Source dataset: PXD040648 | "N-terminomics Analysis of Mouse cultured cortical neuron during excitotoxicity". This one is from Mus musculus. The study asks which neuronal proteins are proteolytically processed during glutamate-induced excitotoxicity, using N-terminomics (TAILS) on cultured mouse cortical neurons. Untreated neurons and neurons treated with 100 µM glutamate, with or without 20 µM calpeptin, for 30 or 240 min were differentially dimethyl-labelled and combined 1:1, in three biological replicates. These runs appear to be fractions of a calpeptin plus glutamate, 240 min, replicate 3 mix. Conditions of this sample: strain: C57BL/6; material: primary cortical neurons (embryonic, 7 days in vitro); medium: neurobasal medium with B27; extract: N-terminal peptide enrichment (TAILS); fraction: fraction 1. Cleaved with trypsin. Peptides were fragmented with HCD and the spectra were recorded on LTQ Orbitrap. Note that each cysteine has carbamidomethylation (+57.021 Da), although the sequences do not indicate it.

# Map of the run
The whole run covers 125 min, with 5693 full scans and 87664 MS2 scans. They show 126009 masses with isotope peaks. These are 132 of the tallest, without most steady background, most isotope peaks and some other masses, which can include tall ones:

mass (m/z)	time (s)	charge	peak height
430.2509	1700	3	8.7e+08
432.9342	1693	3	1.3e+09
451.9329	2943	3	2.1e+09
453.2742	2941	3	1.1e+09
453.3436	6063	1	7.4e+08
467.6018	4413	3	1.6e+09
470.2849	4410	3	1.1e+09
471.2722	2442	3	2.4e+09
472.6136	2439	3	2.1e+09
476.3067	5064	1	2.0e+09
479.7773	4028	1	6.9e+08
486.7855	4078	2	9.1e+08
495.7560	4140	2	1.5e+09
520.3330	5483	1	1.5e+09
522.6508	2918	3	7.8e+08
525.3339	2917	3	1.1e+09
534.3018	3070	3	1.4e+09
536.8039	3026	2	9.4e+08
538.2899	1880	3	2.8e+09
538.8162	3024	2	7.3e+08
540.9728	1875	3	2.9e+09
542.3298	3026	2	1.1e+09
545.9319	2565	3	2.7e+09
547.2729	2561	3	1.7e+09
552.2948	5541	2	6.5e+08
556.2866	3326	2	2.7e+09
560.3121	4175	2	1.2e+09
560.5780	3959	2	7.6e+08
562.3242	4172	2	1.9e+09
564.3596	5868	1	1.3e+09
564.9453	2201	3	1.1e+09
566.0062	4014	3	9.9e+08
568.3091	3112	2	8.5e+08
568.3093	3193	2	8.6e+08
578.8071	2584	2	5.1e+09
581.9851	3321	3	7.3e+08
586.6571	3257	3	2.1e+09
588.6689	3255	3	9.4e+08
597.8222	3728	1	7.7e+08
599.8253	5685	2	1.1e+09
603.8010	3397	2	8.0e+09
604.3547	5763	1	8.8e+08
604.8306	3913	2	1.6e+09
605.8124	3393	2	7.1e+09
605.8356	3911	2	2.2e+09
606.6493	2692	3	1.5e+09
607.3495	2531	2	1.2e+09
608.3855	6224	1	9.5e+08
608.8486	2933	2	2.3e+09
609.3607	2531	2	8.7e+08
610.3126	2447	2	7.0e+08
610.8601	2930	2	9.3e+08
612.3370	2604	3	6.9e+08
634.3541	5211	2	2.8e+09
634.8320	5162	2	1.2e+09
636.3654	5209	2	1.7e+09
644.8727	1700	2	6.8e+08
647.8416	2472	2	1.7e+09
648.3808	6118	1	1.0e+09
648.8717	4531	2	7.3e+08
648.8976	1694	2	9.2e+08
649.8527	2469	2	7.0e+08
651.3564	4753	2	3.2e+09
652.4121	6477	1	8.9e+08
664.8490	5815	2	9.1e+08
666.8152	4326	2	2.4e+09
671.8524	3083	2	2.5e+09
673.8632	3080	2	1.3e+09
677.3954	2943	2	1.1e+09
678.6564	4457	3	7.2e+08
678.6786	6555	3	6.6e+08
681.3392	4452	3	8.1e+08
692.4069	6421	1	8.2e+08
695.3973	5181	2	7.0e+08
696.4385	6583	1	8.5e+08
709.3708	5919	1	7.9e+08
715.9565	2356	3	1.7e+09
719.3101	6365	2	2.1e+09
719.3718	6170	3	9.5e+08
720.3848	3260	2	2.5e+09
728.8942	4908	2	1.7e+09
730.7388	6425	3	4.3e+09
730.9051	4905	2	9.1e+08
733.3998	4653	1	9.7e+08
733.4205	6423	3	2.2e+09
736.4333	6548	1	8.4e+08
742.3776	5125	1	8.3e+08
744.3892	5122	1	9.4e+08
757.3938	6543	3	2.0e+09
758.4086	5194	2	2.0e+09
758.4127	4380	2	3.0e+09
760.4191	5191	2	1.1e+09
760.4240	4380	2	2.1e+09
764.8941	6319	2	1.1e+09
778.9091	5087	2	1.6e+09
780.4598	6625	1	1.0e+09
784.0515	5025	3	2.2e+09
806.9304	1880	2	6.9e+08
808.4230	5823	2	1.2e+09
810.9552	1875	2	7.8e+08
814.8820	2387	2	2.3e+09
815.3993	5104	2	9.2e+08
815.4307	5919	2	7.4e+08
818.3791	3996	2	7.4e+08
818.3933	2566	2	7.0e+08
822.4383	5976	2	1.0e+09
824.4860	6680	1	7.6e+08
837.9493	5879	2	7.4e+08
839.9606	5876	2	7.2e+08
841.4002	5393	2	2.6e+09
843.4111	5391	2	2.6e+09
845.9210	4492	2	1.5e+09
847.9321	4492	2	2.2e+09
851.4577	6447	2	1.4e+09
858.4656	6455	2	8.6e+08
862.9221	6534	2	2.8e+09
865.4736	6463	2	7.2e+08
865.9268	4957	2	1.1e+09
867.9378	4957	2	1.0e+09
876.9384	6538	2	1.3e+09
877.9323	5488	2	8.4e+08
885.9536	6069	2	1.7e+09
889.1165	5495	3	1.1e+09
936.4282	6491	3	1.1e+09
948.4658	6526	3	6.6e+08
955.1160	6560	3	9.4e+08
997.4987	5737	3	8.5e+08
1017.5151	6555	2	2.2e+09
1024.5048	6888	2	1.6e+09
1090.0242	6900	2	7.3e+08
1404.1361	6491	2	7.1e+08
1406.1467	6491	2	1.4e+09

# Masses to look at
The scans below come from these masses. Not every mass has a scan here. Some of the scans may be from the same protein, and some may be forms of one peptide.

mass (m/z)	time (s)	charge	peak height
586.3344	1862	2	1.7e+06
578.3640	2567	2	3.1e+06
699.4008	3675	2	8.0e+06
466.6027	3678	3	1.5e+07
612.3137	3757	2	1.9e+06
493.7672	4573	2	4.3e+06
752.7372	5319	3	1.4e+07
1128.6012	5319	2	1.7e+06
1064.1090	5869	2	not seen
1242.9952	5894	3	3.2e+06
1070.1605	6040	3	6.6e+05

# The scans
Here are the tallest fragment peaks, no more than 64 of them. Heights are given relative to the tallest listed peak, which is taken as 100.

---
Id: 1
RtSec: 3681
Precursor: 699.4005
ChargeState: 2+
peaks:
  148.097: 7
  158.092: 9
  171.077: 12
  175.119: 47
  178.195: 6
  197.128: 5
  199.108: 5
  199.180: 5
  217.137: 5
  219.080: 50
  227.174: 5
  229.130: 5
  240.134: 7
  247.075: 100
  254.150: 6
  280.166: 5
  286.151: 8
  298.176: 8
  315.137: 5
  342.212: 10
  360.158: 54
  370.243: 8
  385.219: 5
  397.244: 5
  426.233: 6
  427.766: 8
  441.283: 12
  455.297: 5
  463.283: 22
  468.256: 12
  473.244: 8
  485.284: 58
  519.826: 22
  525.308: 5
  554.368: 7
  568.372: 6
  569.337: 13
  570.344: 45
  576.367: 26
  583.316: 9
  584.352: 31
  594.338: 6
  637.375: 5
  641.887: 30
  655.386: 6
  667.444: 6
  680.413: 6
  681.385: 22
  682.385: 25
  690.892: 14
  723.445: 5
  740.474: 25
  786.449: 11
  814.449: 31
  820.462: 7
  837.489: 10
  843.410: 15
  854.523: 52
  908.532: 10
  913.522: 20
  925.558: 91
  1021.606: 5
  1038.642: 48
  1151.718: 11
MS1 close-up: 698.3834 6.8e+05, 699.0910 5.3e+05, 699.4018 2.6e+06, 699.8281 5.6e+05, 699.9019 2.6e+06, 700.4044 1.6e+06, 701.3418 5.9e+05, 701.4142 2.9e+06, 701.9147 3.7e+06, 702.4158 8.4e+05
Possible identities:
- DMLLANK[Dimethyl]VPAAAR (probable)
Matched peaks:
247.075 b2+
925.558 y9+
485.284 y5+
360.158 b3+
854.523 y8+
219.080 a2+
1038.642 y10+
175.119 y1+
814.449 b7+
584.352 y6+
641.887 y12++
576.367 y11++
740.474 y7+
519.826 y10++
463.283 y9++
913.522 b8+
690.892 precursor-NH3++
468.256 y5-NH3+
441.283 internal ANK[Dimethyl]V
1151.718 y11+
837.489 y8-NH3+
342.212 internal ANK[Dimethyl]
908.532 y9-NH3+
158.092 y1-NH3+
370.243 internal NK[Dimethyl]V
427.766 y8++
473.244 b4+
240.134 internal PAA
197.128 internal VP
455.297 internal LANK[Dimethyl]
229.130 y2-NH3+
227.174 internal LL
723.445 y7-NH3+
199.180 internal LL-CO

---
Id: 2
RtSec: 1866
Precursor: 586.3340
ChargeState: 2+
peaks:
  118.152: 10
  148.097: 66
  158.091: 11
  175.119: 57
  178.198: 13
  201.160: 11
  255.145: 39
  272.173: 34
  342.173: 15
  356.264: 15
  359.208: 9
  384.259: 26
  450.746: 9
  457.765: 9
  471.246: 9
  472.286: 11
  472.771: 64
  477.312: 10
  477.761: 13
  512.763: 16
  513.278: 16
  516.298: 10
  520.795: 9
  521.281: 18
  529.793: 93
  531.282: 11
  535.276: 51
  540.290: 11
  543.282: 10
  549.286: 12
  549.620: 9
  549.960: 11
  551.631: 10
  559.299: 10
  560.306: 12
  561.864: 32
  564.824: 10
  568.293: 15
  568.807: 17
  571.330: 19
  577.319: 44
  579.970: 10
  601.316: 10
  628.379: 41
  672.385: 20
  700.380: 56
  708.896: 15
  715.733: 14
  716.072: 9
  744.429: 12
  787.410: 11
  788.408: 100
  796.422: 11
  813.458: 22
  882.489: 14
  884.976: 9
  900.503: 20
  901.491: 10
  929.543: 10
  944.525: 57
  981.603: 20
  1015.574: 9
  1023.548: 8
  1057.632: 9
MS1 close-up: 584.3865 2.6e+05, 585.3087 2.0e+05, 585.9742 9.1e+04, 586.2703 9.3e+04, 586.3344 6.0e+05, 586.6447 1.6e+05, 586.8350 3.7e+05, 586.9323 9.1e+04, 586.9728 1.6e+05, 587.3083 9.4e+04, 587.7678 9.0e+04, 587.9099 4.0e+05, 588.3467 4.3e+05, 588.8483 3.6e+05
Possible identities:
- LNK[Dimethyl]CGVISPR (probable)
Matched peaks:
788.408 y7+
529.793 y9++
472.771 y8++
944.525 y8+
175.119 y1+
700.380 b6+
577.319 precursor-H2O++
628.379 y6+
255.145 y2-NH3+
272.173 y2+
384.259 b3+
813.458 b7+
900.503 b8+
672.385 a6+
521.281 y9-NH3++
356.264 a3+
342.173 y3-NH3+
882.489 b8-H2O+
472.286 y4+
158.091 y1-NH3+
601.316 b5+
359.208 y3+
450.746 b8++
520.795 y9-H2O++

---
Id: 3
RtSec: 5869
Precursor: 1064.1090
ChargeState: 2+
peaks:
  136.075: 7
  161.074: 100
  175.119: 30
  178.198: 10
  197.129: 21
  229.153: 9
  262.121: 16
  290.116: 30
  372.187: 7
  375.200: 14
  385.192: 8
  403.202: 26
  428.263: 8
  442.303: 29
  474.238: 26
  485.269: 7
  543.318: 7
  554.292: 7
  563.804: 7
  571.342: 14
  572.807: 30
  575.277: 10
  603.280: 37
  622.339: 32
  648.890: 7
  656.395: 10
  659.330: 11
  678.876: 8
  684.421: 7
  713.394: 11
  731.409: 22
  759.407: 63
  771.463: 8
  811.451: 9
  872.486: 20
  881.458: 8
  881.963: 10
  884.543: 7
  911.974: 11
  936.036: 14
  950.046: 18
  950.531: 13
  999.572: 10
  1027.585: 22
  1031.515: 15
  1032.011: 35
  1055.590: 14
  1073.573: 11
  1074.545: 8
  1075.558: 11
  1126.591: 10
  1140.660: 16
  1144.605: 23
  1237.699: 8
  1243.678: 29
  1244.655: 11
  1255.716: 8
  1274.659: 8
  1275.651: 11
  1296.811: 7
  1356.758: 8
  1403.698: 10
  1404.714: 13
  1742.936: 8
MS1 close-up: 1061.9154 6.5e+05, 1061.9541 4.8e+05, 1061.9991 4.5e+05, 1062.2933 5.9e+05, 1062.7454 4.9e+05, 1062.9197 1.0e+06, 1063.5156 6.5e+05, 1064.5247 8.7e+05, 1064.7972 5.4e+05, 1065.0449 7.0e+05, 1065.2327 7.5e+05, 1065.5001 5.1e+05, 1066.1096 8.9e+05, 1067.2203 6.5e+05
Possible identities:
- [Dimethyl]-CTLAEK[Dimethyl]LGGSAVISLEGK[Dimethyl]PL (probable)
Matched peaks:
161.074 a1+
759.407 b6+
603.280 b5+
622.339 b12++
290.116 b2+
572.807 b11++
442.303 y4+
1243.678 b12+
474.238 b4+
403.202 b3+
1144.605 b11+
731.409 a6+
872.486 b7+
950.046 b18++
262.121 a2+
375.200 a3+
1055.590 precursor-NH3++
571.342 y5+
713.394 b14-H2O++
1073.573 b10+
1126.591 b11-H2O+
229.153 y2+
1255.716 y13+
771.463 y7+
1742.936 b17+
1356.758 b13+
1237.699 y13-H2O+
678.876 b13++
385.192 b3-H2O+
563.804 b11-H2O++
884.543 y8+
684.421 y6+

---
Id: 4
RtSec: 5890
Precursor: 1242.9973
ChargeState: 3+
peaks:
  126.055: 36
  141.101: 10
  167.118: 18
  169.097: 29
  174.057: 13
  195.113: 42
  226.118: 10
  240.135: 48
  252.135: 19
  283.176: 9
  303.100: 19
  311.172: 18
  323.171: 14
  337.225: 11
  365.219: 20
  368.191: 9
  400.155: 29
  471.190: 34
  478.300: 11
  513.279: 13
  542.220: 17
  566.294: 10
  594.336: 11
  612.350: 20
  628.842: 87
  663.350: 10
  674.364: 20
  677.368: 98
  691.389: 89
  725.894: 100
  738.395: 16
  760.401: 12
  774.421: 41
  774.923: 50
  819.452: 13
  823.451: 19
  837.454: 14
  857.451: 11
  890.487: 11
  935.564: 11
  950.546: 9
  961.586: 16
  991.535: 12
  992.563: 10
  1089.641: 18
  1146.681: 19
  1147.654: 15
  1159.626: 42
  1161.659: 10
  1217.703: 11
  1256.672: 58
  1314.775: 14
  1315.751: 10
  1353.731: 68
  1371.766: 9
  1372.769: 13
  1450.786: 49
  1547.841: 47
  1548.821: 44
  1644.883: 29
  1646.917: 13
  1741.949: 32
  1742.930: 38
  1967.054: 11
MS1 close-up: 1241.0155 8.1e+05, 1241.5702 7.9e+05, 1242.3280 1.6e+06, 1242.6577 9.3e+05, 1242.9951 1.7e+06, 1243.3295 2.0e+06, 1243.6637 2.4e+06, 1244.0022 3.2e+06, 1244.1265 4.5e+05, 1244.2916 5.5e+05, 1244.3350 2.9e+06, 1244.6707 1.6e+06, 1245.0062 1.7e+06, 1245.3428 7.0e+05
Possible identities:
- [Dimethyl]-M[Oxidation]EPAAAGPGPLIVNNK[Dimethyl]QPQPPPPPPPATAQPPPGAPR (uncertain)
Matched peaks:
725.894 y15++
677.368 y14++
691.389 y7+
628.842 y13++
1353.731 y14+
1256.672 y13+
774.923 y16++ isotope
1450.786 y15+
240.135 internal PAA
1547.841 y16+
1159.626 y12+
195.113 internal PP
774.421 y16++
1742.930 b17-H2O+
1741.949 y18+
1644.883 y17+
169.097 internal PA
674.364 y7-NH3+
365.219 internal PGPL
252.135 internal PGP
311.172 internal PAAA
167.118 internal PP-CO
323.171 internal PQP
513.279 internal NNK[Dimethyl]Q
819.452 y8+
991.535 y10+
1967.054 y20+
594.336 y6+
890.487 y9+
478.300 internal PGPLI
141.101 internal PA-CO
566.294 internal PPATAQ
226.118 internal QP
368.191 internal PAAAG

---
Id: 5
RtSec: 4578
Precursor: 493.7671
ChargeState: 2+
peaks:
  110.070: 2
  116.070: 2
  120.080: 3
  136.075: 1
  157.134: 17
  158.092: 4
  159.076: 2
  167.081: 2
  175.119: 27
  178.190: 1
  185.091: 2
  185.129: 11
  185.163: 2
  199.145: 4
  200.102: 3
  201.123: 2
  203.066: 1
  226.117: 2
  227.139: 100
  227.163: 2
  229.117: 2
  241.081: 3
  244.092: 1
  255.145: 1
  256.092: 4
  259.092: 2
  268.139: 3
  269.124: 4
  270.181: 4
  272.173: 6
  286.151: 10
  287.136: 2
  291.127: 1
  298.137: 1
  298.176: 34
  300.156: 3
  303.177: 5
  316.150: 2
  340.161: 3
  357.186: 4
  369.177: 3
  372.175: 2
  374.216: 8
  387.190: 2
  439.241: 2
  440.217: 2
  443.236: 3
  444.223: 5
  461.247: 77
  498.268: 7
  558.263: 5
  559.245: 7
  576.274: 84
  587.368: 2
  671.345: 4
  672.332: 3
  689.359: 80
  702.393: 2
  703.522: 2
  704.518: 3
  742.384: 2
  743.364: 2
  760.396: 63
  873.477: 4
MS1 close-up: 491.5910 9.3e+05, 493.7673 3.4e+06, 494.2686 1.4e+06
Possible identities:
- [Acetyl]-ALALDSAQR (secure)
Matched peaks:
227.139 b2+
576.274 y5+
689.359 y6+
461.247 y4+
760.396 y7+
298.176 b3+
175.119 y1+
157.134 internal LA-CO
185.129 internal LA
286.151 y2-NH3+
374.216 y3+
559.245 y5-NH3+
303.177 y2+
444.223 y4-NH3+
558.263 y5-H2O+
158.092 y1-NH3+
671.345 y6-H2O+
357.186 y3-NH3+
199.145 a2+
269.124 internal SAQ-H2O
270.181 a3+
873.477 y8+
672.332 y6-NH3+
443.236 y4-H2O+
300.156 internal ALD
200.102 internal AQ
229.117 internal LD
742.384 y7-H2O+
387.190 internal ALDS
743.364 y7-NH3+
316.150 internal LDS
287.136 internal SAQ
201.123 internal LD-CO
159.076 internal SA
203.066 internal DS

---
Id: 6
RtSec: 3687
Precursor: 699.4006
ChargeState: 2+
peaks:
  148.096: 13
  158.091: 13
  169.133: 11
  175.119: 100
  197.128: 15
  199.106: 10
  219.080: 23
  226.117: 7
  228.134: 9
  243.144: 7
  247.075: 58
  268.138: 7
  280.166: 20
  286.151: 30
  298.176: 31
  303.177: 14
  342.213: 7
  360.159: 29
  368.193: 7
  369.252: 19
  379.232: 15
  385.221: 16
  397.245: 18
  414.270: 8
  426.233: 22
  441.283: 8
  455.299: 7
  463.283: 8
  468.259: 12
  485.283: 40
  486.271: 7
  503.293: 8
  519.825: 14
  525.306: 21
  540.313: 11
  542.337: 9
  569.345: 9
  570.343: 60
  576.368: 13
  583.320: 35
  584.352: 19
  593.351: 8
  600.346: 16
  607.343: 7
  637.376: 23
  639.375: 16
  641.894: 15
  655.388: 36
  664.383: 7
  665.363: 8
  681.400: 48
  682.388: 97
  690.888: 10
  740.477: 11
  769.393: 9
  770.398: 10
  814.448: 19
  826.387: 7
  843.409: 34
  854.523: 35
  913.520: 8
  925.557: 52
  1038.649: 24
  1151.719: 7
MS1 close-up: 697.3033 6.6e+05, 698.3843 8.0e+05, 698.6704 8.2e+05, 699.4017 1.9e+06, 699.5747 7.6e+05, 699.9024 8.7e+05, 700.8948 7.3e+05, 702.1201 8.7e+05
Same precursor as scan 1 and at about the same time. Recurring here: that scan's y8+, y9+, y9++, y10+, y10++, y11+, y11++ and y12++.
Possible identities:
- DMLLANK[Dimethyl]VPAAAR (probable)
Matched peaks:
175.119 y1+
247.075 b2+
925.557 y9+
485.283 y5+
854.523 y8+
360.159 b3+
1038.649 y10+
219.080 a2+
584.352 y6+
814.448 b7+
641.894 y12++
519.825 y10++
158.091 y1-NH3+
576.368 y11++
468.259 y5-NH3+
740.477 y7+
690.888 precursor-NH3++
913.520 b8+
441.283 internal ANK[Dimethyl]V
463.283 y9++
342.213 internal ANK[Dimethyl]
455.299 internal LANK[Dimethyl]
1151.719 y11+

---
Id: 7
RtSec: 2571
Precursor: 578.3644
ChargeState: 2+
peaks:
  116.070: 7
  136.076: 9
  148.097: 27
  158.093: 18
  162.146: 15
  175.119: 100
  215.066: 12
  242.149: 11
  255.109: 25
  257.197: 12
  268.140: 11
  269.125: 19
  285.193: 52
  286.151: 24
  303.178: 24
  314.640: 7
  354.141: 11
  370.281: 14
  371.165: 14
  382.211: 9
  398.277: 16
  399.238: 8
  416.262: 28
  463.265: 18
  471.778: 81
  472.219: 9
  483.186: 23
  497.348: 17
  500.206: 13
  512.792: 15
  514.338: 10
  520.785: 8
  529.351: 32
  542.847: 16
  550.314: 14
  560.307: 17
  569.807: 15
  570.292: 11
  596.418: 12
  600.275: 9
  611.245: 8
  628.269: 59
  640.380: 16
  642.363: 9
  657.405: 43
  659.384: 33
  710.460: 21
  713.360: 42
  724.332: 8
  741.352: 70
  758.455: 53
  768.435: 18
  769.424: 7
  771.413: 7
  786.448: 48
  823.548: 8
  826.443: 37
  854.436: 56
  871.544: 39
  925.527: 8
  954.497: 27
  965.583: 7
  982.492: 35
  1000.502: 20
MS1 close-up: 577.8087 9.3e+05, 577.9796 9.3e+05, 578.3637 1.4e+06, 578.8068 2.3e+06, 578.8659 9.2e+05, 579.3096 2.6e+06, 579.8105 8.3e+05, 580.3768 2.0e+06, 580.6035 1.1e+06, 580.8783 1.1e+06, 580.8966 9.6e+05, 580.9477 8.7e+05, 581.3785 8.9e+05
Possible identities:
- AGK[Dimethyl]IVVNLTGR (probable)
Matched peaks:
175.119 y1+
758.455 y7+
285.193 b3+
871.544 y8+
659.384 y6+
710.460 b7+
158.093 y1-NH3+
560.307 y5+
497.348 b5+
398.277 b4+
542.847 y10++
370.281 a4+
596.418 b6+
257.197 a3+
514.338 y9++
642.363 y6-NH3+
823.548 b8+

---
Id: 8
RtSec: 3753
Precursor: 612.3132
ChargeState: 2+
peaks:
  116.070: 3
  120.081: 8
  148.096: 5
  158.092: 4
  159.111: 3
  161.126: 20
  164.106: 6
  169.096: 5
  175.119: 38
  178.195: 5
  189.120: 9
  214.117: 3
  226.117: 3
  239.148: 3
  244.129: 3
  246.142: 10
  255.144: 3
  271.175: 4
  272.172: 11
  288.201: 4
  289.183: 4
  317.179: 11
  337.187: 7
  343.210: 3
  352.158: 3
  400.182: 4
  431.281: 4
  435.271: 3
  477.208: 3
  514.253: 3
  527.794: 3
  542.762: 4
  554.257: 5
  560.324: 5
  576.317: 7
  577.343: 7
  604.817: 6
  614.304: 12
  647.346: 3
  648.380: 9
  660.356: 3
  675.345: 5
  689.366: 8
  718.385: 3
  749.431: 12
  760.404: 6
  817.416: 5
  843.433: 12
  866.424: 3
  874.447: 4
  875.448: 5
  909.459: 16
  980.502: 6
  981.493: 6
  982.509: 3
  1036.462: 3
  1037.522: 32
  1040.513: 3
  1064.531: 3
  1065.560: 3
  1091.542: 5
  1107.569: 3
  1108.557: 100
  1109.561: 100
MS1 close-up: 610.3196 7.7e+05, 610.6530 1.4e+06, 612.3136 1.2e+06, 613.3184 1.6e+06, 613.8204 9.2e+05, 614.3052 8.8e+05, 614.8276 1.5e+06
Possible identities:
- [Dimethyl]-SAGACTAAAFLR (probable)
Matched peaks:
1109.561 y11+ isotope
1108.557 y11+
175.119 y1+
1037.522 y10+
909.459 y8+
749.431 y7+
648.380 y6+
120.081 Imm-F
577.343 y5+
980.502 y9+
1091.542 y11-NH3+
560.324 y5-NH3+
169.096 b2-H2O+
271.175 y2-NH3+
288.201 y2+
158.092 y1-NH3+
159.111 a2+
435.271 y3+
226.117 b3-H2O+
244.129 b3+
116.070 b1+
214.117 internal AAA

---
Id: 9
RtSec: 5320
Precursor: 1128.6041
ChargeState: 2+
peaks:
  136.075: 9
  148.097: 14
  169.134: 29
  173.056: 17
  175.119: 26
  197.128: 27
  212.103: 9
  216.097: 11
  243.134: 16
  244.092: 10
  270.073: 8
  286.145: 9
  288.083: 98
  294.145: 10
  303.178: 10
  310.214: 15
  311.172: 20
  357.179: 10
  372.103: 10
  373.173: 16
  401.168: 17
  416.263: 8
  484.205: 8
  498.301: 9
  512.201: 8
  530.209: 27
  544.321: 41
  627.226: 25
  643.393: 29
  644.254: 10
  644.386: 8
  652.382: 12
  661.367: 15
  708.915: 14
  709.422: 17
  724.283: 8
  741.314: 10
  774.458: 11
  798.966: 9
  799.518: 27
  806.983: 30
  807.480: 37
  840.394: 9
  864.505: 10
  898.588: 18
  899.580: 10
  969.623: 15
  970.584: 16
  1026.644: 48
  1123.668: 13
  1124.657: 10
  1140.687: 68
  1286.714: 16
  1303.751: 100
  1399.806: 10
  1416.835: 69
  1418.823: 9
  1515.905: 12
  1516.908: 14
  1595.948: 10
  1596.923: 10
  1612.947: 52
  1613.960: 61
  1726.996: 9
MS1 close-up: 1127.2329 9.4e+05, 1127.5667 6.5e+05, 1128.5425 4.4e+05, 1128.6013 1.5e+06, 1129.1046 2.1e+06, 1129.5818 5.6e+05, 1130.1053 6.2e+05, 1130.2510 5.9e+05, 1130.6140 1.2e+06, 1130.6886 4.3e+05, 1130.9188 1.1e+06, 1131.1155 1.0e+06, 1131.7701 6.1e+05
Possible identities:
- DGDLENPVLYNGAVK[Dimethyl]VGAIQR (probable)
Matched peaks:
1303.751 y12+
288.083 b3+
1416.835 y13+
1140.687 y11+
1613.960 y15+ isotope
1612.947 y15+
1026.644 y10+
544.321 y5+
807.480 y15++ isotope
806.983 y15++
643.393 y6+
169.134 internal PV-CO
530.209 b5+
799.518 y7+
197.128 internal PV
175.119 y1+
627.226 b6-NH3+
311.172 internal NPV
898.588 y8+
173.056 b2+
709.422 y13++ isotope
401.168 b4+
373.173 a4+
243.134 internal LE
1286.714 y12-NH3+
310.214 internal PVL
969.623 y9+
1516.908 y14+ isotope
708.915 y13++
1123.668 y11-NH3+
1515.905 y14+
652.382 y12++
216.097 internal EN-CO
357.179 internal LEN
644.254 b6+
1399.806 y13-NH3+
303.178 y2+
741.314 b7+
244.092 internal EN
1726.996 y16+
136.075 Imm-Y
212.103 internal NP
416.263 y3+
270.073 b3-H2O+
512.201 b5-H2O+
724.283 b7-NH3+

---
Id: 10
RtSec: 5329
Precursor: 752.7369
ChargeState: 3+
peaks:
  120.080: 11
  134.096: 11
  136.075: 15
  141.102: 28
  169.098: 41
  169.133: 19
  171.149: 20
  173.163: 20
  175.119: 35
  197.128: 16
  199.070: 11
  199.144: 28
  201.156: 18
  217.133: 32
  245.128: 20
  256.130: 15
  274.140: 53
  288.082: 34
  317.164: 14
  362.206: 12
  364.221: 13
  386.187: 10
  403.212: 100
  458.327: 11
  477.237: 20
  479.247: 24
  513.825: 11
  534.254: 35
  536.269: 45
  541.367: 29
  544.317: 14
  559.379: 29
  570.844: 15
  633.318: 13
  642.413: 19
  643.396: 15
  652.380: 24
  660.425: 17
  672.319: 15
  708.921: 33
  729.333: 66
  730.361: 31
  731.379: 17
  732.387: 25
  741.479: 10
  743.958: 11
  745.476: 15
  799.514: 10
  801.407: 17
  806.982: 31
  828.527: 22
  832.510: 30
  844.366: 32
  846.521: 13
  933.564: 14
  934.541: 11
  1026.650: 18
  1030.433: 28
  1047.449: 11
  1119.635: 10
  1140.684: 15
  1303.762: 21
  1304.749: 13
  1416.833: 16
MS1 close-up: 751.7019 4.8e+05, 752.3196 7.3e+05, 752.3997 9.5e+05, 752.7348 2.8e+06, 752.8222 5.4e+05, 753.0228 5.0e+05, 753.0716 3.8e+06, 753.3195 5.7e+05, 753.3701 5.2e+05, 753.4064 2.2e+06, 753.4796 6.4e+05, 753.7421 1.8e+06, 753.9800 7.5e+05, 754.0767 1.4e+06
The same neutral mass as scan 9, at another charge and at about the same time. Shared peaks include that scan's y7+, y10+, y11+, y12+, y12++, y13+, y13++ and y15++.
Possible identities:
- DGDLENPVLYNGAVK[Dimethyl]VGAIQR (probable)
Matched peaks:
175.119 y1+
288.082 b3+
708.921 y13++
806.982 y15++
652.380 y12++
1303.762 y12+
1026.650 y10+
1416.833 y13+
1140.684 y11+
643.396 y6+
136.075 Imm-Y
570.844 y11++
544.317 y5+
513.825 y10++
799.514 y7+

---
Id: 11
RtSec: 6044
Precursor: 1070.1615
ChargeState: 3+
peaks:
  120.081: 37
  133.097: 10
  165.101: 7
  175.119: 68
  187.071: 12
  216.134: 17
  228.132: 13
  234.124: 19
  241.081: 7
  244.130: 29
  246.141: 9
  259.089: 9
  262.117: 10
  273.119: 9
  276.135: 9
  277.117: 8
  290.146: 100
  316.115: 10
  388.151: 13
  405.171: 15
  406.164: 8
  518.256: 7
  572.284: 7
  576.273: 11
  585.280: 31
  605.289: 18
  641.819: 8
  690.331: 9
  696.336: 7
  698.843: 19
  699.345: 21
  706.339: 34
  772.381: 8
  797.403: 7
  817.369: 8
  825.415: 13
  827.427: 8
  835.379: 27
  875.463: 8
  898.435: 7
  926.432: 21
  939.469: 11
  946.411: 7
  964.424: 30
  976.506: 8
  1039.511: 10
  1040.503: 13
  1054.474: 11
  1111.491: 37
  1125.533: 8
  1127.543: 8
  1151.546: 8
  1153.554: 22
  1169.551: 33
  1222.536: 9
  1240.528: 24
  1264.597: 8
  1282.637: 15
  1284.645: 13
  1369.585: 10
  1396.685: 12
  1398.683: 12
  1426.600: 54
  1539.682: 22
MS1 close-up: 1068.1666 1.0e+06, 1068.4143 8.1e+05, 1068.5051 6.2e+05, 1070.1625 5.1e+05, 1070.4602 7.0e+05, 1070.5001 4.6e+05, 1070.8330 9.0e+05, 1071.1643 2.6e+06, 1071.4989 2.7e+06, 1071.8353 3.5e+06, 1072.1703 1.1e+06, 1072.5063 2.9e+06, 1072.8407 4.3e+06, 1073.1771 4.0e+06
Possible identities: no reliable match

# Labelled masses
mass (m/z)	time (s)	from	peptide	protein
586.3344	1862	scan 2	LNK[Dimethyl]CGVISPR	Rps15a
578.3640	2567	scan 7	AGK[Dimethyl]IVVNLTGR	Rps15a
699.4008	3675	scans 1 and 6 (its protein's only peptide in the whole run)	DMLLANK[Dimethyl]VPAAAR	Rplp0 (rests on one peptide)
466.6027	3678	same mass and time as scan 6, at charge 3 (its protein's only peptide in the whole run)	DMLLANK[Dimethyl]VPAAAR	Rplp0 (rests on one peptide)
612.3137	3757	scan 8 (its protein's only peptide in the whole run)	[Dimethyl]-SAGACTAAAFLR	Lap3 (rests on one peptide)
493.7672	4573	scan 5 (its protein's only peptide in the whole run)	[Acetyl]-ALALDSAQR	Zscan26 (rests on one peptide)
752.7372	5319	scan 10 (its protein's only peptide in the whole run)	DGDLENPVLYNGAVK[Dimethyl]VGAIQR	Erp29 (rests on one peptide)
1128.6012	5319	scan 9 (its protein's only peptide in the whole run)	DGDLENPVLYNGAVK[Dimethyl]VGAIQR	Erp29 (rests on one peptide)
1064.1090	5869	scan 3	[Dimethyl]-CTLAEK[Dimethyl]LGGSAVISLEGK[Dimethyl]PL	Cfl1
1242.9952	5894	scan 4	[Dimethyl]-M[Oxidation]EPAAAGPGPLIVNNK[Dimethyl]QPQPPPPPPPATAQPPPGAPR (only a guess)	Strip1, if the peptide is right
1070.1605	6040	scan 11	not assigned	-

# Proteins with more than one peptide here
- Scans 2 and 7: 2 peptides of Small ribosomal subunit protein uS8 (Rps15a, P62245). These scans cover residues 58-78 of its 130 residues.